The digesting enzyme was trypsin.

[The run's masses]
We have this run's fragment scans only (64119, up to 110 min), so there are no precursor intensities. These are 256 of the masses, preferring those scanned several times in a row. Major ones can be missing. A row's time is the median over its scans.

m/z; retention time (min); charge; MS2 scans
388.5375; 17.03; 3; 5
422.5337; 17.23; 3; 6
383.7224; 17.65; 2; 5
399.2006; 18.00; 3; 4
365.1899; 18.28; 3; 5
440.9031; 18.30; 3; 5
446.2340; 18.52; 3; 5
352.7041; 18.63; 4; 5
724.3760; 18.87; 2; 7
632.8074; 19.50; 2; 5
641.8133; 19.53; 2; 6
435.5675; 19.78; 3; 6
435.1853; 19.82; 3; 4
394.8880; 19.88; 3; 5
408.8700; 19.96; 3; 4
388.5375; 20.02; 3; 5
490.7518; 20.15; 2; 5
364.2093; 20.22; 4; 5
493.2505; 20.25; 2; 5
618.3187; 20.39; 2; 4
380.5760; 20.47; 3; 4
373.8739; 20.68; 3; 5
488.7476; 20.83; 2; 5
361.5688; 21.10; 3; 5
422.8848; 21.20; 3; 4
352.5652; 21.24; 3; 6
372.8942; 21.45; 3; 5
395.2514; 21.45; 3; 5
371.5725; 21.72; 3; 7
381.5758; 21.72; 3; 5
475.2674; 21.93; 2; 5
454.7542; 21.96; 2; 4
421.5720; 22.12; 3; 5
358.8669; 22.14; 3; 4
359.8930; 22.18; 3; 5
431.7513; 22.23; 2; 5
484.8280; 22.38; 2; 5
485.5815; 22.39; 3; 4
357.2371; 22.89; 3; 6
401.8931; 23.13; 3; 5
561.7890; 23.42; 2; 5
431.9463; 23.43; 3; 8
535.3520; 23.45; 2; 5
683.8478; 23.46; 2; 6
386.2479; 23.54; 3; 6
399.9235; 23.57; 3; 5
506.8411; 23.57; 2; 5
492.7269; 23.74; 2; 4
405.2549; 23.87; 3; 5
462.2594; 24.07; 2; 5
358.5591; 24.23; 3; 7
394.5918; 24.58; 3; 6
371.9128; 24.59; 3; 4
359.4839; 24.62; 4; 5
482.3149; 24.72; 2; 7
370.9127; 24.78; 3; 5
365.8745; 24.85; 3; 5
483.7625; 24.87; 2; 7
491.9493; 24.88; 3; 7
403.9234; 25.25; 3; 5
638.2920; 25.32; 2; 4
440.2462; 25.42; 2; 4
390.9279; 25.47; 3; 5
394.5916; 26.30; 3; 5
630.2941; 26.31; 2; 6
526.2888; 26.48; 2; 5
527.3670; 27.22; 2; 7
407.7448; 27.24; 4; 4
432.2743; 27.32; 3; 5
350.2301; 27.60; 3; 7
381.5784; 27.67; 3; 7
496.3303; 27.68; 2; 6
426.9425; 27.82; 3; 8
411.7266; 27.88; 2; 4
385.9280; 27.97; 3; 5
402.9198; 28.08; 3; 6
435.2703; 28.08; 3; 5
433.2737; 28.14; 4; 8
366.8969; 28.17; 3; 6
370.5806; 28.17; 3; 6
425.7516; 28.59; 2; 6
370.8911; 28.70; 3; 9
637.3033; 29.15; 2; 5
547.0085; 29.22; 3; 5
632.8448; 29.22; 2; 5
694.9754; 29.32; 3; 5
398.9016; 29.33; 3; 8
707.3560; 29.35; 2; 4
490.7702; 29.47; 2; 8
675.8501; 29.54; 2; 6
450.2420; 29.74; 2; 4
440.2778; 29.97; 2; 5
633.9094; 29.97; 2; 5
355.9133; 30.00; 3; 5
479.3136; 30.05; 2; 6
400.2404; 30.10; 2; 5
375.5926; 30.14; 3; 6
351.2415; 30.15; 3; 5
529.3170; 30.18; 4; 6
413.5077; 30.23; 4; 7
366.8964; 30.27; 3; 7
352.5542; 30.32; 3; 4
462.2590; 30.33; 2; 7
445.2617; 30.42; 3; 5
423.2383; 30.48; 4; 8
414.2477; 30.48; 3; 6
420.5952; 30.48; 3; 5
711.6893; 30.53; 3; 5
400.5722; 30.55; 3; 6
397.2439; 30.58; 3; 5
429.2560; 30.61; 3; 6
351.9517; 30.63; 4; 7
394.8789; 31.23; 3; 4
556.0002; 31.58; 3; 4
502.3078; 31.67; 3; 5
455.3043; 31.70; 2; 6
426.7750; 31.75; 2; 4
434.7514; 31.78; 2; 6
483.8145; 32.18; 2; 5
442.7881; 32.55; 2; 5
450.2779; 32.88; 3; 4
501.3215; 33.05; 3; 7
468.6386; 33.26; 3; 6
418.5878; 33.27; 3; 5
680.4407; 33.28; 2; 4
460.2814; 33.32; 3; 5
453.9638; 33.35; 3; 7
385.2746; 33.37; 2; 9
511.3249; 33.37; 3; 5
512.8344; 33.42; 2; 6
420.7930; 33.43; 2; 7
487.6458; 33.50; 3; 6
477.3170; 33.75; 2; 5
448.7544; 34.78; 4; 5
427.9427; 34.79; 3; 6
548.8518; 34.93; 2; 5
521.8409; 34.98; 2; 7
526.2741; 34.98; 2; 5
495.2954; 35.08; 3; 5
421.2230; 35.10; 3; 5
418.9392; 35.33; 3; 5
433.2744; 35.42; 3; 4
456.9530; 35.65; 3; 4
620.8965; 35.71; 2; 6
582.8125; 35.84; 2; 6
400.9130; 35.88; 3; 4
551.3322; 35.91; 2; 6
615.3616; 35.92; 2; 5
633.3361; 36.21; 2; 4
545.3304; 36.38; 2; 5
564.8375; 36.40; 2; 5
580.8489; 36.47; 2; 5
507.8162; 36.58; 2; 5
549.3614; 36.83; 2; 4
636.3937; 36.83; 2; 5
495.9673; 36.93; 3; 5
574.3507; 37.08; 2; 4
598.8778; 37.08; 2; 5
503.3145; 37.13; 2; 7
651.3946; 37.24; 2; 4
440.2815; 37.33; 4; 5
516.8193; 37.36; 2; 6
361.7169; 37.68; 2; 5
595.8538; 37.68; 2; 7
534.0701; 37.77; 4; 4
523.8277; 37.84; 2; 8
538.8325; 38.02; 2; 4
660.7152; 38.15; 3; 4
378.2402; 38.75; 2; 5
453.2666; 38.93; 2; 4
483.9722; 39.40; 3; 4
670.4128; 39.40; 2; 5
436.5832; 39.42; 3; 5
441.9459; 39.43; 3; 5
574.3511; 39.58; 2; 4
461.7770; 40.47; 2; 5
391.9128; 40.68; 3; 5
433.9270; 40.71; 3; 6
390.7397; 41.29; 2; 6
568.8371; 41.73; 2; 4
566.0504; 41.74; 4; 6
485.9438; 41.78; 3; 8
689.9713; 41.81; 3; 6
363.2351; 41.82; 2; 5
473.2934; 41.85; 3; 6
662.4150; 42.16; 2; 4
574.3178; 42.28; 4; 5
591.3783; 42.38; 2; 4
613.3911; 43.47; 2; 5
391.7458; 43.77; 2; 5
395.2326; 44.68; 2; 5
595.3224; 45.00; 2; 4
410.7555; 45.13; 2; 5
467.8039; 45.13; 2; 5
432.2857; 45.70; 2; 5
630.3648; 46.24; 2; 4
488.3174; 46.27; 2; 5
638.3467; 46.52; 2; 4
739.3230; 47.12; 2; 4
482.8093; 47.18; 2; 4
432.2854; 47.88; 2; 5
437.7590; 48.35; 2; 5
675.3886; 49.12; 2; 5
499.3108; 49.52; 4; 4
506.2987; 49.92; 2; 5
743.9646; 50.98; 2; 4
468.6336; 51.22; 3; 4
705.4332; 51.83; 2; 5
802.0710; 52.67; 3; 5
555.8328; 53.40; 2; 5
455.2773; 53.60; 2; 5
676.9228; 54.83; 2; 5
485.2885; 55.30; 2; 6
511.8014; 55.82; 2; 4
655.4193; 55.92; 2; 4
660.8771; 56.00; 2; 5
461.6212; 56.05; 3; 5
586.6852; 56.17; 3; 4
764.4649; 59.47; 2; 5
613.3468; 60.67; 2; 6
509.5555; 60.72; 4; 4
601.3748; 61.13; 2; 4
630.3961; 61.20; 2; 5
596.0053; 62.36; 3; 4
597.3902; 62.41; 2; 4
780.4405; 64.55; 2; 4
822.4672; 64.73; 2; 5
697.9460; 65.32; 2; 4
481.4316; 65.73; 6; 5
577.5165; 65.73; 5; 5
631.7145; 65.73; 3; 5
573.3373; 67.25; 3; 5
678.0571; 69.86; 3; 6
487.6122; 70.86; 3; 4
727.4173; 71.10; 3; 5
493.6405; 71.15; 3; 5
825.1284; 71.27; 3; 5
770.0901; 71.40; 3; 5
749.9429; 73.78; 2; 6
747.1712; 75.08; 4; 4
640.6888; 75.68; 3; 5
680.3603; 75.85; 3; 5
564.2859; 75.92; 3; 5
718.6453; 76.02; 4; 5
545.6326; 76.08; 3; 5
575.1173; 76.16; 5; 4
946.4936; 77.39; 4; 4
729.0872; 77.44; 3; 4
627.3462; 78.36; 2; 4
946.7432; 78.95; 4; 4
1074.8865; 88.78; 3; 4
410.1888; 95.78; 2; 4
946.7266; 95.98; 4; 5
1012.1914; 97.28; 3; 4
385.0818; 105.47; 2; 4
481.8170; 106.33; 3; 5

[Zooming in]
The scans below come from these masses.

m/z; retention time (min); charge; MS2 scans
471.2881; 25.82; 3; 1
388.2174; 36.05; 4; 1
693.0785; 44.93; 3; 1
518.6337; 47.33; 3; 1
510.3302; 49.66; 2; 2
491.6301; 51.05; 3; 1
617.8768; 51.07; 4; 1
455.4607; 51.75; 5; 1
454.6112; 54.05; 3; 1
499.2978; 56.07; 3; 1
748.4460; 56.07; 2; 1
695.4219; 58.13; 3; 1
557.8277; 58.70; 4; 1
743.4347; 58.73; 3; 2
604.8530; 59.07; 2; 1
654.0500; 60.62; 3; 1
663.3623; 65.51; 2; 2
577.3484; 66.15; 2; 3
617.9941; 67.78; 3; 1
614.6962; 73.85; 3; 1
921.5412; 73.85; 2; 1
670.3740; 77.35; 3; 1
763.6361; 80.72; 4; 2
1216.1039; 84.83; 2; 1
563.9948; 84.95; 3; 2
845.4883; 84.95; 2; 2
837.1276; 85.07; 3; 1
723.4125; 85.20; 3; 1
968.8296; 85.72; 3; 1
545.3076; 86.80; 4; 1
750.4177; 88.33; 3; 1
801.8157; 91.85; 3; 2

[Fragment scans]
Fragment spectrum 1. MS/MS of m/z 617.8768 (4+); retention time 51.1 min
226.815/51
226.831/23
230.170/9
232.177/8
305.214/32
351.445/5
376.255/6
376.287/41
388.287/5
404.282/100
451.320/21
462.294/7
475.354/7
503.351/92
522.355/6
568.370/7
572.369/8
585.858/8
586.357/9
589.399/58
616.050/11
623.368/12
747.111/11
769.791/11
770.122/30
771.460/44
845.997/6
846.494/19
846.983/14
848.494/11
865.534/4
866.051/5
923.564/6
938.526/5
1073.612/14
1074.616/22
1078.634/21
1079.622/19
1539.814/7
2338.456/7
What it could be:
1. (+304.21)-K(+304.21)GEVIYK(+304.21)DGDK(+304.21) [high, 90%]
Peaks accounted for: {"305.214": "cleaved tag", "451.320": "y1", "462.294": "b3++", "568.370": "b5++", "585.858": "y5++", "586.357": "y5++ isotope", "616.050": "b8+++", "623.368": "y3", "866.051": "b7++"}

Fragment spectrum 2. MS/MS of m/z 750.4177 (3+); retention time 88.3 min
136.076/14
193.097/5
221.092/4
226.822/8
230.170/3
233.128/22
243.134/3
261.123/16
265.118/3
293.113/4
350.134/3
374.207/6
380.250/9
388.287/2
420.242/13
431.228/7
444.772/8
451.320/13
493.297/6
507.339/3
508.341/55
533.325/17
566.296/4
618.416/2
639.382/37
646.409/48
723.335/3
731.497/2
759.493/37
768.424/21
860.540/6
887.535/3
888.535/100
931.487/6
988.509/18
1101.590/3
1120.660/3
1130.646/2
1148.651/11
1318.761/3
What it could be:
1. (+304.21)-DILLEPYLGYEMGK(+304.21) [very high, 99%]
Peaks accounted for: {"136.076": "imm Y", "193.097": "int. GY-CO", "221.092": "int. GY", "233.128": "int. PY-CO", "243.134": "int. LE", "261.123": "int. PY", "265.118": "int. YE-CO", "293.113": "int. YE", "350.134": "int. GYE", "374.207": "int. PYL", "420.242": "b1", "431.228": "int. PYLG", "451.320": "y1", "508.341": "y2", "533.325": "b2", "618.416": "a3", "639.382": "y3", "646.409": "b3", "723.335": "int. PYLGYE", "731.497": "a4", "759.493": "b4", "768.424": "y4", "860.540": "a5", "888.535": "b5", "931.487": "y5", "988.509": "y6", "1101.590": "y7", "1120.660": "a7", "1130.646": "b7-H2O", "1148.651": "b7", "1318.761": "b9"}

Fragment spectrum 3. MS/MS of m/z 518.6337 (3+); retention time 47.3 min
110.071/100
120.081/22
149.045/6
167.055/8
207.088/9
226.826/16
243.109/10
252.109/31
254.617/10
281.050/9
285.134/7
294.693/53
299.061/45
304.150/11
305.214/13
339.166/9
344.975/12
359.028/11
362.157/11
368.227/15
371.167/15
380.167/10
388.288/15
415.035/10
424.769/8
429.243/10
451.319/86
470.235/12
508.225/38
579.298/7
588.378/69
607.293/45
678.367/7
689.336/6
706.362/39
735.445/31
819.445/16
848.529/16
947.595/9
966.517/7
What it could be:
1. HNQQVVLFHK(+304.21) [very high, 99%]
Peaks accounted for: {"110.071": "imm H", "120.081": "imm F", "243.109": "int. NQ", "252.109": "b2", "254.617": "b4++", "285.134": "int. FH", "294.693": "y2++", "304.150": "b5++", "305.214": "cleaved tag", "362.157": "b3-H2O", "368.227": "y3++", "371.167": "int. NQQ", "380.167": "b3", "424.769": "y4++", "451.319": "y1", "470.235": "int. NQQV", "508.225": "b4", "579.298": "a5", "588.378": "y2", "607.293": "b5", "678.367": "a6", "689.336": "b6-NH3", "706.362": "b6", "735.445": "y3", "819.445": "b7", "848.529": "y4", "947.595": "y5", "966.517": "b8"}

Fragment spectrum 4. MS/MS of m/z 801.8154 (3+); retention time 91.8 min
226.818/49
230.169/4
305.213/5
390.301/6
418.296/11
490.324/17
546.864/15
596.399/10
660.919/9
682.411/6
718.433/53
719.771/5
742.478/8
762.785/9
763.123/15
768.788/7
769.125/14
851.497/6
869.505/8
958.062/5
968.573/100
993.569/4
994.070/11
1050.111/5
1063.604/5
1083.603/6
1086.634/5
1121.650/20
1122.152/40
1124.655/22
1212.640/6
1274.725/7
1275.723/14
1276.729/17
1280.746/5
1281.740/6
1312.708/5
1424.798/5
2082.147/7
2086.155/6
What it could be:
1. (+304.21)-IK(+304.21)ELVEDPERLLLEV [very high, 99%]
Peaks accounted for: {"305.213": "cleaved tag", "390.301": "a1", "418.296": "b1", "490.324": "b3++", "546.864": "b4++", "596.399": "b5++", "660.919": "b6++", "718.433": "b7++", "742.478": "y6", "968.573": "y8", "993.569": "y14++", "1083.603": "y9", "1212.640": "y10", "1424.798": "y12"}

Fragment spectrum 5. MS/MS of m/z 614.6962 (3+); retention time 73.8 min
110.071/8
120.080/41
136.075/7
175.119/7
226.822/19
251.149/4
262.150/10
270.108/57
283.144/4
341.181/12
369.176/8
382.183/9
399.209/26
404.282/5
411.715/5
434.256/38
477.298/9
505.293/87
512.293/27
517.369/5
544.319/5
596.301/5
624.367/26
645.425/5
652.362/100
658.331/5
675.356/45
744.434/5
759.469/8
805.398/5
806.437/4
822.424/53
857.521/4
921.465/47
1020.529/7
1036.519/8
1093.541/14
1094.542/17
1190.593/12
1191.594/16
What it could be:
1. (+304.21)-VIQNPELSLAGGAIR [high, 90%]
Peaks accounted for: {"175.119": "y1", "404.282": "b1", "517.369": "b2", "544.319": "y6", "645.425": "b3", "744.434": "y8", "759.469": "b4", "857.521": "y9"}
Probable second peptide in the scan: (+304.21)-EAFPGDVFYLHSR (3+), giving y2 262.150, y3 399.209, b2 505.293, y4 512.293, b3 652.362, y5 675.356, b5 806.437, y6 822.424, b6 921.465, b7 1020.529, y8 1036.519, y9 1093.541, y10 1190.593

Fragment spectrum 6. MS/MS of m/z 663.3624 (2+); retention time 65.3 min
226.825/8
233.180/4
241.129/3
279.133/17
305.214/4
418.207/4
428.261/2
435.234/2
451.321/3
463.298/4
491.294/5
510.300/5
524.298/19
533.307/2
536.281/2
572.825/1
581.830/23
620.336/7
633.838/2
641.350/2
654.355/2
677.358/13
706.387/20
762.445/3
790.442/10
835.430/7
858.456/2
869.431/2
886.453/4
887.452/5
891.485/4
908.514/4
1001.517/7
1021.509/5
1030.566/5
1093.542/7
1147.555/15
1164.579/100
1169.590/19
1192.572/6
What it could be:
1. (+304.21)-WEGITRPY [very high, 99%]
Peaks accounted for: {"279.133": "y2", "305.214": "cleaved tag", "418.207": "y3-NH3", "428.261": "int. GITR", "435.234": "y3", "463.298": "a1", "491.294": "b1", "524.298": "b6++", "536.281": "y4", "572.825": "b7++", "620.336": "b2", "654.355": "p-H2O++", "677.358": "b3", "706.387": "y6", "762.445": "a4", "790.442": "b4", "835.430": "y7", "891.485": "b5", "1030.566": "b6-NH3"}

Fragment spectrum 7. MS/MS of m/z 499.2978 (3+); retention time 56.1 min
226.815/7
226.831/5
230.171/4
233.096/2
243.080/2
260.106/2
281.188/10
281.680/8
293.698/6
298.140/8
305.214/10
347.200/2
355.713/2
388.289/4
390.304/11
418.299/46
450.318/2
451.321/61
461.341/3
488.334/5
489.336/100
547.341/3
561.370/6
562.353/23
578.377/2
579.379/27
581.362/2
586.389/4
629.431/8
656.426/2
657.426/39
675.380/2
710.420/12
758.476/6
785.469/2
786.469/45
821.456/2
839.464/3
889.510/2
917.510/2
What it could be:
1. (+304.21)-IAPAEMQK(+304.21) [very high, 99%]
Peaks accounted for: {"260.106": "int. MQ", "281.680": "y2-NH3++", "298.140": "int. PAE", "305.214": "cleaved tag", "347.200": "y3-NH3++", "355.713": "y3++", "390.304": "a1", "418.299": "b1", "451.321": "y1", "461.341": "a2", "489.336": "b2", "561.370": "y2-H2O", "562.353": "y2-NH3", "579.379": "y2", "586.389": "b3", "629.431": "a4", "657.426": "b4", "710.420": "y3", "758.476": "a5", "786.469": "b5", "821.456": "y4-H2O", "839.464": "y4", "889.510": "a6", "917.510": "b6"}

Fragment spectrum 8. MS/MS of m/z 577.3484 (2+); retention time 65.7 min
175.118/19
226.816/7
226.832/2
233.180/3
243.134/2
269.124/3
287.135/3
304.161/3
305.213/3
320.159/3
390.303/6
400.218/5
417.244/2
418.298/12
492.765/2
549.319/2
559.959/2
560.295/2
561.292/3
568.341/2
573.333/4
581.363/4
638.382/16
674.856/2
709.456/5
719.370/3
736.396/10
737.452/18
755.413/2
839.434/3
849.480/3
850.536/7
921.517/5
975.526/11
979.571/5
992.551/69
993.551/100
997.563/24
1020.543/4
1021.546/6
What it could be:
1. (+304.21)-IYGVLER [very high, 99%]
Peaks accounted for: {"175.118": "y1", "287.135": "y2-NH3", "304.161": "y2", "305.213": "cleaved tag", "320.159": "int. YGV", "390.303": "a1", "400.218": "y3-NH3", "417.244": "y3", "418.298": "b1", "568.341": "p-H2O++", "573.333": "y5", "581.363": "b2", "638.382": "b3", "709.456": "a4", "719.370": "y6-NH3", "736.396": "y6", "737.452": "b4", "850.536": "b5", "979.571": "b6"}

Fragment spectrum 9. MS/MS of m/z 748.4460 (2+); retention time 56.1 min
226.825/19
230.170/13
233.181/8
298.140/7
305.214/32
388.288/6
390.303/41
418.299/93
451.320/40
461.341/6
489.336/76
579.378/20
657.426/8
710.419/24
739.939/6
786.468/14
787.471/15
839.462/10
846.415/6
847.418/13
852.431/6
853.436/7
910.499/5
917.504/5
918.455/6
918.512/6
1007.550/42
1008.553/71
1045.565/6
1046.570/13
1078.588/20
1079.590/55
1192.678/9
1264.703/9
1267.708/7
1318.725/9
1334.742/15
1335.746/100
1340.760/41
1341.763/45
The same neutral mass as scan 7, in a different charge state and at about the same time. Shared peaks include scan 7's b2, b4, b5, b6, y1, y2, y3 and y4.
What it could be:
1. (+304.21)-IAPAEMQK(+304.21) [very high, 99%]
Peaks accounted for: {"298.140": "int. PAE", "305.214": "cleaved tag", "390.303": "a1", "418.299": "b1", "451.320": "y1", "461.341": "a2", "489.336": "b2", "579.378": "y2", "657.426": "b4", "710.419": "y3", "786.468": "b5", "839.462": "y4", "910.499": "y5", "917.504": "b6", "918.512": "b6 isotope", "1007.550": "y6", "1045.565": "b7", "1078.588": "y7"}

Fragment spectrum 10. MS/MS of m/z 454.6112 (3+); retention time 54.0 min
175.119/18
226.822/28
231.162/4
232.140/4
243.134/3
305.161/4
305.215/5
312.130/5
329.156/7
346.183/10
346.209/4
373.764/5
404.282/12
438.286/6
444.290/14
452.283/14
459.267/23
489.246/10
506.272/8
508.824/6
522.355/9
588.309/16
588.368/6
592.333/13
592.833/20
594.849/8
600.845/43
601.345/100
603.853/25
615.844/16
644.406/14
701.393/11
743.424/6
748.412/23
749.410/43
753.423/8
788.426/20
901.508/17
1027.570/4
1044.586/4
What it could be:
1. (+304.21)-RLSLELNGR [very high, 99%]
Peaks accounted for: {"175.119": "y1", "231.162": "b1++", "232.140": "y2", "305.215": "cleaved tag", "329.156": "y3-NH3", "346.183": "y3", "452.283": "b5++", "459.267": "y4", "508.824": "b6++", "588.309": "y5", "644.406": "b3-NH3", "701.393": "y6", "788.426": "y7", "901.508": "y8"}

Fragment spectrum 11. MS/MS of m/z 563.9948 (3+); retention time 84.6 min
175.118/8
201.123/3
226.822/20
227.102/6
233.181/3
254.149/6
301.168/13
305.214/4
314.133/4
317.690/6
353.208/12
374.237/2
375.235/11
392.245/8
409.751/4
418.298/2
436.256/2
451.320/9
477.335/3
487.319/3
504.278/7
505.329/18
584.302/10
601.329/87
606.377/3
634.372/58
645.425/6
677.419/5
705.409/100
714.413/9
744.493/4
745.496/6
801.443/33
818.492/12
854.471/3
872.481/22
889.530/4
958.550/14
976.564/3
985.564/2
What it could be:
1. (+304.21)-SIEALASLPESLR [very high, 99%]
Peaks accounted for: {"175.118": "y1", "201.123": "int. SL", "227.102": "int. PE", "301.168": "y5++", "305.214": "cleaved tag", "314.133": "int. PES", "375.235": "y3", "392.245": "b1", "477.335": "a2", "487.319": "b2-H2O", "504.278": "y4", "505.329": "b2", "584.302": "y5-NH3", "601.329": "y5", "606.377": "a3", "634.372": "b3", "705.409": "b4", "714.413": "y6", "801.443": "y7", "818.492": "b5", "854.471": "y8-H2O", "872.481": "y8", "889.530": "b6", "958.550": "b7-H2O", "976.564": "b7", "985.564": "y9"}

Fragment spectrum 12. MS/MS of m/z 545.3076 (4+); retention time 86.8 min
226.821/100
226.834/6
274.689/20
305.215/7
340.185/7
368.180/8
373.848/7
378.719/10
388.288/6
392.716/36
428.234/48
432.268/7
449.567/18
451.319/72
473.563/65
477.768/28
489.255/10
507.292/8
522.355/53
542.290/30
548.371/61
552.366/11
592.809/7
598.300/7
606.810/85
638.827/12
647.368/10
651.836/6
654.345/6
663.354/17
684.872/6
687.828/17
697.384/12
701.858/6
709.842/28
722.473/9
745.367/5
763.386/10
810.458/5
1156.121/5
What it could be:
1. (+304.21)-EVNHAVEEIMSLAK(+304.21) [very high, 99%]
Peaks accounted for: {"305.215": "cleaved tag", "392.716": "b4++", "428.234": "b5++", "451.319": "y1", "477.768": "b6++", "522.355": "y2", "542.290": "b7++", "598.300": "b8-NH3++", "606.810": "b8++", "647.368": "b3", "654.345": "b9-H2O++", "663.354": "b9++", "722.473": "y4", "763.386": "b11-H2O++"}

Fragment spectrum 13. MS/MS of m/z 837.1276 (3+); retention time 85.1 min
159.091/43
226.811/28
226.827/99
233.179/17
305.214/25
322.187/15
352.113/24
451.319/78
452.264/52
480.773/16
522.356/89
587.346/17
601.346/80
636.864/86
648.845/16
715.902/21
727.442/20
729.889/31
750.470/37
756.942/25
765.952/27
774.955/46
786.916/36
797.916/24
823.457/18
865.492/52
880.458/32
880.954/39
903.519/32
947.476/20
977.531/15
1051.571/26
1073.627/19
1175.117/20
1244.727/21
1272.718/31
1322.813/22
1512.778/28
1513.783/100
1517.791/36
What it could be:
1. (+304.21)-RVEVDGIQAWWDLDAK(+304.21) [very high, 99%]
Peaks accounted for: {"159.091": "imm W", "305.214": "cleaved tag", "451.319": "y1", "452.264": "b5++", "480.773": "b6++", "522.356": "y2", "601.346": "b8++", "636.864": "b9++", "750.470": "y4", "865.492": "y5", "880.458": "b12++", "880.954": "b12++ isotope", "903.519": "b5", "1051.571": "y6", "1073.627": "b7", "1244.727": "a9", "1272.718": "b9"}

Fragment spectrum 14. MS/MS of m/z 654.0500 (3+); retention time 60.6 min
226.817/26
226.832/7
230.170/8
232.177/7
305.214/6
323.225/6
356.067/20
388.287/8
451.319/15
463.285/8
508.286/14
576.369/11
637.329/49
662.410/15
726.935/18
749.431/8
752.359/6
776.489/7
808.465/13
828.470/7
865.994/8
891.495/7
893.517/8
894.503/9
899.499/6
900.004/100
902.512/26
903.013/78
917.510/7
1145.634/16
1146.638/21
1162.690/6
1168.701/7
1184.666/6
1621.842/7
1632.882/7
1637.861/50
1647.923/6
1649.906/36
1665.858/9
What it could be:
1. (+304.21)-SALSIK(+304.21)DEYVAR [very high, 99%]
Peaks accounted for: {"305.214": "cleaved tag", "463.285": "b2", "508.286": "y4", "576.369": "b3", "637.329": "y5", "662.410": "b7++", "726.935": "b8++", "749.431": "y10++", "752.359": "y6", "776.489": "b5", "808.465": "b9++", "893.517": "b11++", "1184.666": "y7"}

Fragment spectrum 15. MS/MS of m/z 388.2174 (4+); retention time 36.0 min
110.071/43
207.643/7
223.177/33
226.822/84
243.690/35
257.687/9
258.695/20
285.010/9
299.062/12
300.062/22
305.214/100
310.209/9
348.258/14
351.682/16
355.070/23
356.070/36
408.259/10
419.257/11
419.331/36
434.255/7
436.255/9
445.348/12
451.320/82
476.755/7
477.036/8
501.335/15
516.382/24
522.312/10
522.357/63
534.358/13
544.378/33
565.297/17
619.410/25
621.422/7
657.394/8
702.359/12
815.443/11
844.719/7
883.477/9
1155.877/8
What it could be:
1. (+304.21)-MEHLHM(+15.99)K(+304.21) [very high, 99%]
Peaks accounted for: {"110.071": "imm H", "305.214": "cleaved tag", "351.682": "b3++", "408.259": "a1", "436.255": "b1", "451.320": "y1", "476.755": "b5++", "534.358": "y2-CH4SO", "565.297": "b2", "702.359": "b3", "815.443": "b4"}

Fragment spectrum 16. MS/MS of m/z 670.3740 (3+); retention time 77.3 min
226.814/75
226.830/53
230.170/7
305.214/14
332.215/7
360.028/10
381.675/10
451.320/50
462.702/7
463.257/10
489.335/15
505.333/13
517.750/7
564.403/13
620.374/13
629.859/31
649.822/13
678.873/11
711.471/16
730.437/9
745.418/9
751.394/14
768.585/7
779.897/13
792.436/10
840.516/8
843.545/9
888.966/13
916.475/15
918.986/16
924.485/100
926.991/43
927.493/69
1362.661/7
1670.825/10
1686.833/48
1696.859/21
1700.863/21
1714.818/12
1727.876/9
What it could be:
1. (+304.21)-TVMDRDFEFLK(+304.21) [very high, 99%]
Peaks accounted for: {"305.214": "cleaved tag", "451.320": "y1", "505.333": "b2", "564.403": "y2", "629.859": "y7++", "649.822": "b8++", "711.471": "y3", "751.394": "b4", "779.897": "b10++", "840.516": "y4"}

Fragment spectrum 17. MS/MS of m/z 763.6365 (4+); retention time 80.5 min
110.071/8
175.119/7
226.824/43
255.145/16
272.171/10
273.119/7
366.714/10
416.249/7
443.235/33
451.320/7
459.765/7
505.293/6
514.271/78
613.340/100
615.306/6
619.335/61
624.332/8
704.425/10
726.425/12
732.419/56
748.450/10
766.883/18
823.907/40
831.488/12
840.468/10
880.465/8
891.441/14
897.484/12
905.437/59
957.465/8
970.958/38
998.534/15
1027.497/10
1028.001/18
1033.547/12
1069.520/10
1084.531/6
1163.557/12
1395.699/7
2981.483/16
What it could be:
1. (+304.21)-EAGGIVSDFTGGHNYMLTGNIVAGNPR [very high, 99%]
Peaks accounted for: {"110.071": "imm H", "175.119": "y1", "255.145": "y2-NH3", "272.171": "y2", "273.119": "int. TGN", "443.235": "y4", "505.293": "b2", "514.271": "y5", "613.340": "y6", "619.335": "b4", "704.425": "a5", "726.425": "y7", "732.419": "b5", "766.883": "b13++", "823.907": "b14++", "831.488": "b6", "840.468": "y8", "880.465": "y9-NH3", "897.484": "y9", "905.437": "b15++", "970.958": "b16++", "998.534": "y10", "1027.497": "b17++", "1028.001": "b17++ isotope", "1033.547": "b8", "1163.557": "b20++", "1395.699": "b12"}

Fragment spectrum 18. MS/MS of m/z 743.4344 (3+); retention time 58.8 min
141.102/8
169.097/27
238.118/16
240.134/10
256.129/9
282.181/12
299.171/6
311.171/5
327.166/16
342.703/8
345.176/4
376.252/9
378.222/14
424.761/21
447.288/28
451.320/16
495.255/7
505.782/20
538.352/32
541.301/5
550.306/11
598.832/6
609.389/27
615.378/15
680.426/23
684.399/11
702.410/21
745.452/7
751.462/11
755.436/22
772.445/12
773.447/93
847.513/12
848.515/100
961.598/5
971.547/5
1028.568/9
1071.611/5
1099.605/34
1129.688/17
What it could be:
1. (+304.21)-AAPASAPTGAPALPAAASK(+304.21) [very high, 99%]
Peaks accounted for: {"141.102": "int. AP-CO", "169.097": "int. AP", "238.118": "int. PAS-H2O", "240.134": "int. APA", "256.129": "int. PAS", "282.181": "int. PAL", "311.171": "int. PAAA", "327.166": "int. APAS", "376.252": "b1", "424.761": "y6++", "447.288": "b2", "451.320": "y1", "495.255": "int. PTGAPA", "538.352": "y2", "609.389": "y3", "615.378": "b4", "680.426": "y4", "684.399": "b5-H2O", "702.410": "b5", "745.452": "a6", "751.462": "y5", "755.436": "b6-H2O", "773.447": "b6", "848.515": "y6", "961.598": "y7", "971.547": "b8", "1028.568": "b9", "1071.611": "a10", "1099.605": "b10", "1129.688": "y9"}

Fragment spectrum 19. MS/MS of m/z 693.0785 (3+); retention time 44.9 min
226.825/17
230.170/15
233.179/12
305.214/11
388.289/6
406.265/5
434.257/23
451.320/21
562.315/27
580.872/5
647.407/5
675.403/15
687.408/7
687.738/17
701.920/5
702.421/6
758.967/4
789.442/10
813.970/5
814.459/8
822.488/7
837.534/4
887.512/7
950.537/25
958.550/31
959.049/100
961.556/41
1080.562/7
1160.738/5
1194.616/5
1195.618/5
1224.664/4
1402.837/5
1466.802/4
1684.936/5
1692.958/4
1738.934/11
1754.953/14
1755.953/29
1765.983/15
What it could be:
1. (+304.21)-EQINQYNK(+304.21)K(+304.21) [very high, 99%]
Peaks accounted for: {"305.214": "cleaved tag", "406.265": "a1", "434.257": "b1", "451.320": "y1", "562.315": "b2", "580.872": "y4++", "647.407": "a3", "675.403": "b3", "687.408": "p-NH3+++", "701.920": "y6++", "702.421": "y6++ isotope", "789.442": "b4", "813.970": "b8++", "822.488": "y8++", "1080.562": "b6", "1160.738": "y4", "1194.616": "b7", "1195.618": "b7 isotope", "1402.837": "y6"}

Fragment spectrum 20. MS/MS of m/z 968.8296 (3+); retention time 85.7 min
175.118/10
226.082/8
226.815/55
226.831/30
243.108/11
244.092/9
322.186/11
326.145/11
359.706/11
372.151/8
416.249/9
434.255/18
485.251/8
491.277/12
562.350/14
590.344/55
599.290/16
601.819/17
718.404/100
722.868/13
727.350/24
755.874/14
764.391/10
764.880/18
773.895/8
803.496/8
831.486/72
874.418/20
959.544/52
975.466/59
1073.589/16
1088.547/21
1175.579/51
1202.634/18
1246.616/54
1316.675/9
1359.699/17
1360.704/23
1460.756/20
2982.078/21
What it could be:
1. (+304.21)-EGVQIQNENQTLASITFQNYFR [very high, 99%]
Peaks accounted for: {"175.118": "y1", "226.082": "int. NE-H2O", "243.108": "int. QN", "244.092": "int. NE", "322.186": "y2", "372.151": "int. QNE", "434.255": "b1", "485.251": "y3", "491.277": "b2", "562.350": "a3", "590.344": "b3", "599.290": "y4", "718.404": "b4", "727.350": "y5", "803.496": "a5", "831.486": "b5", "874.418": "y6", "959.544": "b6", "975.466": "y7", "1073.589": "b7", "1088.547": "y8", "1175.579": "y9", "1202.634": "b8", "1246.616": "y10", "1316.675": "b9", "1359.699": "y11", "1360.704": "y11 isotope", "1460.756": "y12"}

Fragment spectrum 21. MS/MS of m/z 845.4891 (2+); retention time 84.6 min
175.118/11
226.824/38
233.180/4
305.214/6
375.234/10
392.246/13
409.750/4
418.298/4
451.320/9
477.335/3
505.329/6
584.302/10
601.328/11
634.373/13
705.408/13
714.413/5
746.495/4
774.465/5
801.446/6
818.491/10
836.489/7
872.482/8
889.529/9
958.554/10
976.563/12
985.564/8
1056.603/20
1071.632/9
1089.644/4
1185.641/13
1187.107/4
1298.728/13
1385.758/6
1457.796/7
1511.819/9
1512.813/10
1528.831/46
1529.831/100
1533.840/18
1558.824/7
The same neutral mass as scan 11, at another charge and at about the same time. Recurring here: that scan's b7, y1, y3, y5, y6, y7, y8 and y9.
What it could be:
1. (+304.21)-SIEALASLPESLR [very high, 99%]
Peaks accounted for: {"175.118": "y1", "305.214": "cleaved tag", "375.234": "y3", "392.246": "b1", "477.335": "a2", "505.329": "b2", "584.302": "y5-NH3", "601.328": "y5", "634.373": "b3", "705.408": "b4", "714.413": "y6", "801.446": "y7", "818.491": "b5", "836.489": "p-H2O++", "872.482": "y8", "889.529": "b6", "958.554": "b7-H2O", "976.563": "b7", "985.564": "y9", "1056.603": "y10", "1071.632": "b8-H2O", "1089.644": "b8", "1185.641": "y11", "1298.728": "y12"}

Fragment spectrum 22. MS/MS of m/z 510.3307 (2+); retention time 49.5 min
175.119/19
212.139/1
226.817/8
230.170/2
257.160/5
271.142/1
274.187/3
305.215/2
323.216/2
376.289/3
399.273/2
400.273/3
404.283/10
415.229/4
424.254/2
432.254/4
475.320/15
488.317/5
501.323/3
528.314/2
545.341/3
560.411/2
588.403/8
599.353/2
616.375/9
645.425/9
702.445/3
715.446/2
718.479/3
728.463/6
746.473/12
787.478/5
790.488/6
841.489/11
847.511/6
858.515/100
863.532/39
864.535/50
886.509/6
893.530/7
What it could be:
1. (+304.21)-VAIGTVR [very high, 99%]
Peaks accounted for: {"175.119": "y1", "257.160": "y2-NH3", "274.187": "y2", "305.215": "cleaved tag", "376.289": "a1", "404.283": "b1", "415.229": "y4-NH3", "432.254": "y4", "475.320": "b2", "501.323": "p-H2O++", "528.314": "y5-NH3", "545.341": "y5", "560.411": "a3", "588.403": "b3", "599.353": "y6-NH3", "616.375": "y6", "645.425": "b4", "718.479": "a5", "728.463": "b5-H2O", "746.473": "b5"}

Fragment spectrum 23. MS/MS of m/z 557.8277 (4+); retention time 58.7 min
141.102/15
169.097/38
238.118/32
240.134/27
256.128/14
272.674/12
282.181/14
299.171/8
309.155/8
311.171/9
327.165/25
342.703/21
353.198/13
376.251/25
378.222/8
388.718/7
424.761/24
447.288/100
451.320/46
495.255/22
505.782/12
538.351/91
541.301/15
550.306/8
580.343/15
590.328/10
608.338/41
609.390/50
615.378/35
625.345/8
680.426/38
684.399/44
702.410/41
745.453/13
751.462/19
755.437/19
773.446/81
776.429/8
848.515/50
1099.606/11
Same neutral mass as scan 18, in a different charge state and at about the same time. Shared peaks include scan 18's b10, y1, y2, y3, y4, y5, y6 and y6++.
What it could be:
1. (+304.21)-AAPASAPTGAPALPAAASK(+304.21) [very high, 99%]
Peaks accounted for: {"141.102": "int. AP-CO", "169.097": "int. AP", "238.118": "int. PAS-H2O", "240.134": "int. APA", "256.128": "int. PAS", "282.181": "int. PAL", "311.171": "int. PAAA", "327.165": "int. APAS", "376.251": "b1", "424.761": "y6++", "447.288": "b2", "451.320": "y1", "495.255": "int. PTGAPA", "538.351": "y2", "609.390": "y3", "615.378": "b4", "680.426": "y4", "684.399": "b5-H2O", "702.410": "b5", "745.453": "a6", "751.462": "y5", "755.437": "b6-H2O", "773.446": "b6", "848.515": "y6", "1099.606": "b10"}

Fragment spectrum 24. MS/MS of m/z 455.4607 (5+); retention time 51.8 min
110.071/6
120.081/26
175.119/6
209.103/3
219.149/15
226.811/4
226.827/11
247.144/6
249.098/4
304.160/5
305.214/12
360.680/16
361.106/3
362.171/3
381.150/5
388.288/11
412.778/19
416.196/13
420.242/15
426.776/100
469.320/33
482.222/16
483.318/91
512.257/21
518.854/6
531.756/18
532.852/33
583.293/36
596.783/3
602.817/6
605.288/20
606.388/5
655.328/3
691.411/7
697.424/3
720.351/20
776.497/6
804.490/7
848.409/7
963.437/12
What it could be:
1. (+304.21)-DK(+304.21)LVFVDQHAAHER [moderate, 80%]
2. (+304.21)-DK(+304.21)IVFVDQHAAHER [very low, 15%]
These differ only by I and L, which have the same mass.
Peaks accounted for, assuming the first: {"110.071": "imm H", "120.081": "imm F", "175.119": "y1", "209.103": "int. HA", "219.149": "int. VF-CO", "247.144": "int. VF", "304.160": "y2", "305.214": "cleaved tag", "360.680": "y6++", "362.171": "int. FVD", "381.150": "int. DQH", "416.196": "y7-NH3++", "420.242": "b1", "426.776": "b2++", "482.222": "y8++", "483.318": "b3++", "512.257": "y4", "531.756": "y9++", "532.852": "b4++", "583.293": "y5", "596.783": "y10-NH3++", "605.288": "y10++", "606.388": "b5++", "720.351": "y6", "848.409": "y7", "963.437": "y8"}

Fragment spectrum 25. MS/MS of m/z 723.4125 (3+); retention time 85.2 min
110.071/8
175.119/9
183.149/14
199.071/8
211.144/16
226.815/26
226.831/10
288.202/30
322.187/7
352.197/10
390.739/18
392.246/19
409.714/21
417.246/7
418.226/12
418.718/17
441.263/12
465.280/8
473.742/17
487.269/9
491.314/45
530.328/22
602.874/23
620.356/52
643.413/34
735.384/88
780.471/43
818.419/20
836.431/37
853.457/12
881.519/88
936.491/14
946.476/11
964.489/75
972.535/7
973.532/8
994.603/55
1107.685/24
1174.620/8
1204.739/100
What it could be:
1. (+304.21)-SVEDTQPLITHLIELR [very high, 99%]
Peaks accounted for: {"110.071": "imm H", "175.119": "y1", "183.149": "int. PL-CO", "211.144": "int. PL", "288.202": "y2", "352.197": "int. ITH", "390.739": "y6++", "392.246": "b1", "417.246": "y3", "441.263": "y7++", "465.280": "int. LITH", "491.314": "b2", "530.328": "y4", "602.874": "y10++", "620.356": "b3", "643.413": "y5", "735.384": "b4", "780.471": "y6", "818.419": "b5-H2O", "836.431": "b5", "881.519": "y7", "936.491": "a6", "946.476": "b6-H2O", "964.489": "b6", "994.603": "y8", "1107.685": "y9", "1174.620": "b8", "1204.739": "y10"}

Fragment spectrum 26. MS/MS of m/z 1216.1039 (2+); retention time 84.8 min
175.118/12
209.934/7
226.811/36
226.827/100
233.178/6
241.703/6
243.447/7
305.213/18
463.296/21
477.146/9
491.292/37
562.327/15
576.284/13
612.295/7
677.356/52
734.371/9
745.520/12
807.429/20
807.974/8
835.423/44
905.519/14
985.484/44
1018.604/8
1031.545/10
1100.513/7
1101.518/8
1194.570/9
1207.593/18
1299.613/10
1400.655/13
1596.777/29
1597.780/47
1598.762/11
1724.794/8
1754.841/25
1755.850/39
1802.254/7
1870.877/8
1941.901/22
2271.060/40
What it could be:
1. (+304.21)-WADGTPVTAQDFVYSWQR [very high, 99%]
Peaks accounted for: {"175.118": "y1", "305.213": "cleaved tag", "463.296": "a1", "491.292": "b1", "562.327": "b2", "576.284": "y4", "612.295": "int. PVTAQD", "677.356": "b3", "734.371": "b4", "807.429": "a5", "835.423": "b5", "985.484": "y7", "1031.545": "b7", "1100.513": "y8", "1101.518": "y8 isotope", "1207.593": "p-NH3++", "1299.613": "y10", "1400.655": "y11", "1596.777": "y13", "1597.780": "y13 isotope", "1754.841": "y15", "1755.850": "y15 isotope"}

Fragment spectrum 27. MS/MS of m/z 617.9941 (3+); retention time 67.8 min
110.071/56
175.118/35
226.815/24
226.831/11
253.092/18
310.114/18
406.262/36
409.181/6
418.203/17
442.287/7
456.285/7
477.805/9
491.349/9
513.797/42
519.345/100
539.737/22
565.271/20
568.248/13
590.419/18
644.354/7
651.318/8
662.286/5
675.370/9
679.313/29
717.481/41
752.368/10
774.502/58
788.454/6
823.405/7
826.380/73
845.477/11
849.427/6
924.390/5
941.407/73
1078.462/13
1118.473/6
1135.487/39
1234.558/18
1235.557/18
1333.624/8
What it could be:
1. (+304.21)-TLVVGHDFNFGADR [very high, 99%]
Peaks accounted for: {"110.071": "imm H", "175.118": "y1", "253.092": "int. HD", "310.114": "int. GHD", "406.262": "b1", "409.181": "int. VGHD", "418.203": "y4", "456.285": "b6++", "491.349": "a2", "513.797": "b7++", "519.345": "b2", "539.737": "y9++", "565.271": "y5", "568.248": "y10++", "590.419": "a3", "644.354": "b9++", "662.286": "y6-NH3", "679.313": "y6", "717.481": "b4", "774.502": "b5", "826.380": "y7", "924.390": "y8-NH3", "941.407": "y8", "1078.462": "y9", "1135.487": "y10", "1234.558": "y11", "1235.557": "y11 isotope", "1333.624": "y12"}
Probable second peptide in the scan: (+304.21)-QGNALGWATAGGSGFR (3+), giving y7 651.318, b4 675.370, y8 752.368, b5 788.454, y9 823.405, b6 845.477

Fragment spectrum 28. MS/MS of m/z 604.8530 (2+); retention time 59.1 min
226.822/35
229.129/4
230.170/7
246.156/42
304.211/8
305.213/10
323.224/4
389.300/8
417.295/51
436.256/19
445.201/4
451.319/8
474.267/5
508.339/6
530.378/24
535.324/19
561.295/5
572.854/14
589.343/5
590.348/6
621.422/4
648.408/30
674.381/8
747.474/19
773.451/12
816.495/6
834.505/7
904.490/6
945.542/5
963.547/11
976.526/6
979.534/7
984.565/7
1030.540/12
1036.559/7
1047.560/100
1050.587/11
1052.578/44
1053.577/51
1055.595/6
What it could be:
1. (+304.21)-MVLVSEAR [very high, 99%]
Peaks accounted for: {"229.129": "y2-NH3", "246.156": "y2", "305.213": "cleaved tag", "436.256": "b1", "445.201": "y4-NH3", "535.324": "b2", "561.295": "y5", "648.408": "b3", "674.381": "y6", "747.474": "b4", "773.451": "y7", "816.495": "b5-H2O", "834.505": "b5", "945.542": "b6-H2O", "963.547": "b6"}

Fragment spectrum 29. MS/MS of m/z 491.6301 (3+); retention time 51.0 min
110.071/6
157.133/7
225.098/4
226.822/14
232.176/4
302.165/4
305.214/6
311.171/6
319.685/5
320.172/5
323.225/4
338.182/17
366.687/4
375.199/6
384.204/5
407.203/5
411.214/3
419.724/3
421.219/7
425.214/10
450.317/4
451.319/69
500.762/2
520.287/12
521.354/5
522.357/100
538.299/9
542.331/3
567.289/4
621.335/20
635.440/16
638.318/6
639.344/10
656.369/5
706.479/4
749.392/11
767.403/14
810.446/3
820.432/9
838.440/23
What it could be:
1. TVHSLTQALAK(+304.21) [very high, 99%]
Peaks accounted for: {"110.071": "imm H", "225.098": "int. HS", "305.214": "cleaved tag", "311.171": "b6-H2O++", "338.182": "b3", "375.199": "b7-H2O++", "384.204": "b7++", "407.203": "b4-H2O", "411.214": "b8-NH3++", "419.724": "b8++", "425.214": "b4", "451.319": "y1", "520.287": "b5-H2O", "522.357": "y2", "538.299": "b5", "621.335": "b6-H2O", "635.440": "y3", "639.344": "b6", "706.479": "y4", "749.392": "b7-H2O", "767.403": "b7", "810.446": "a8", "820.432": "b8-H2O", "838.440": "b8"}

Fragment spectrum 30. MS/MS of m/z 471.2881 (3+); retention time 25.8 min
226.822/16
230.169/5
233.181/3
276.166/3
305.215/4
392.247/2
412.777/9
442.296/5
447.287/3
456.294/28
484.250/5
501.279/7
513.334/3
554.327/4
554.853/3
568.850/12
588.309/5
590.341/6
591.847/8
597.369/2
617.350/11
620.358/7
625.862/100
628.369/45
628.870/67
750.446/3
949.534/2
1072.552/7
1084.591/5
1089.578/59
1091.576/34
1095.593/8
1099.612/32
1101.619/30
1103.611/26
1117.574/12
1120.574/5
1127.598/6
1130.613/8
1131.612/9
What it could be:
1. (+304.21)-SK(+304.21)SPQTR [high, 90%]
Peaks accounted for: {"276.166": "y2", "305.215": "cleaved tag", "392.247": "b1", "412.777": "b2++", "447.287": "b3-H2O++", "456.294": "b3++", "484.250": "y4-NH3", "501.279": "y4", "568.850": "b5++", "588.309": "y5"}

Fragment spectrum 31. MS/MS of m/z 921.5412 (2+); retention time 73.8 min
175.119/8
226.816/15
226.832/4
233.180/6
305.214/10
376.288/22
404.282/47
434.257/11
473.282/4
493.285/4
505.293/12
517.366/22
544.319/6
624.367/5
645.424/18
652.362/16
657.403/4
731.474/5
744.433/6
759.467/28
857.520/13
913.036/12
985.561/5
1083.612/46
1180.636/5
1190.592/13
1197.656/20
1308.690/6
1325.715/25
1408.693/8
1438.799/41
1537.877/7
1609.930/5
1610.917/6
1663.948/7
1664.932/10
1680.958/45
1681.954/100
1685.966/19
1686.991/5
The same neutral mass as scan 5, at another charge and at about the same time. Shared peaks include that scan's b1, b2, b3, b4, y1, y6, y8 and y9.
What it could be:
1. (+304.21)-VIQNPELSLAGGAIR [very high, 99%]
Peaks accounted for: {"175.119": "y1", "305.214": "cleaved tag", "376.288": "a1", "404.282": "b1", "473.282": "y5", "517.366": "b2", "544.319": "y6", "645.424": "b3", "657.403": "y7", "731.474": "a4", "744.433": "y8", "759.467": "b4", "857.520": "y9", "913.036": "p-NH3++", "985.561": "b6", "1083.612": "y11", "1180.636": "y12-NH3", "1197.656": "y12", "1308.690": "y13-NH3", "1325.715": "y13", "1438.799": "y14"}

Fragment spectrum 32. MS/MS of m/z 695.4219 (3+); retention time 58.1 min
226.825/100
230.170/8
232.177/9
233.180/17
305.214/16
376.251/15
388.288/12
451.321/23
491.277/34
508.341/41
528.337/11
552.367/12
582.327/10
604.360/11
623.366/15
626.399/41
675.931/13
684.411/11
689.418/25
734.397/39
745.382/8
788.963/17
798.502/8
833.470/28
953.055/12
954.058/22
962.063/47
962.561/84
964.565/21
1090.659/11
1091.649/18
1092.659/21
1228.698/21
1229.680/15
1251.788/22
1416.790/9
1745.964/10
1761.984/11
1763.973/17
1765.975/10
What it could be: no confident match

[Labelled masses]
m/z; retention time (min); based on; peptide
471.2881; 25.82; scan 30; (+304.21)-SK(+304.21)SPQTR
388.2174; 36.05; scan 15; (+304.21)-MEHLHM(+15.99)K(+304.21)
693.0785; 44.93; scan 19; (+304.21)-EQINQYNK(+304.21)K(+304.21)
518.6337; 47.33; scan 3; HNQQVVLFHK(+304.21)
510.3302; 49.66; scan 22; (+304.21)-VAIGTVR
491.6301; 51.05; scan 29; TVHSLTQALAK(+304.21)
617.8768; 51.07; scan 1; (+304.21)-K(+304.21)GEVIYK(+304.21)DGDK(+304.21)
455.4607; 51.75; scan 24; (+304.21)-DK(+304.21)LVFVDQHAAHER (I or L uncertain)
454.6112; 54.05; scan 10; (+304.21)-RLSLELNGR
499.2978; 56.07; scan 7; (+304.21)-IAPAEMQK(+304.21)
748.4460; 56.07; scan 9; (+304.21)-IAPAEMQK(+304.21)
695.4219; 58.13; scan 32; unassigned
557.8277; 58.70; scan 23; (+304.21)-AAPASAPTGAPALPAAASK(+304.21)
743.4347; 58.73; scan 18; (+304.21)-AAPASAPTGAPALPAAASK(+304.21)
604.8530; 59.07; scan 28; (+304.21)-MVLVSEAR
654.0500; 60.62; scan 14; (+304.21)-SALSIK(+304.21)DEYVAR
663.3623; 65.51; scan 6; (+304.21)-WEGITRPY
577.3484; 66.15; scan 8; (+304.21)-IYGVLER
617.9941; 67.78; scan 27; (+304.21)-TLVVGHDFNFGADR
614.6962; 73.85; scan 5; (+304.21)-VIQNPELSLAGGAIR
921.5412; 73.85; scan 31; (+304.21)-VIQNPELSLAGGAIR
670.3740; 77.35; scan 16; (+304.21)-TVMDRDFEFLK(+304.21)
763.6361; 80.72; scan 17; (+304.21)-EAGGIVSDFTGGHNYMLTGNIVAGNPR
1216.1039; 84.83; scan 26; (+304.21)-WADGTPVTAQDFVYSWQR
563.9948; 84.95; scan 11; (+304.21)-SIEALASLPESLR
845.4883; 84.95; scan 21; (+304.21)-SIEALASLPESLR
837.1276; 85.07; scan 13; (+304.21)-RVEVDGIQAWWDLDAK(+304.21)
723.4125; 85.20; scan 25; (+304.21)-SVEDTQPLITHLIELR
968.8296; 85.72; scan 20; (+304.21)-EGVQIQNENQTLASITFQNYFR
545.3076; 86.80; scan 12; (+304.21)-EVNHAVEEIMSLAK(+304.21)
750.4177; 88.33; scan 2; (+304.21)-DILLEPYLGYEMGK(+304.21)
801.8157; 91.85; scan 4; (+304.21)-IK(+304.21)ELVEDPERLLLEV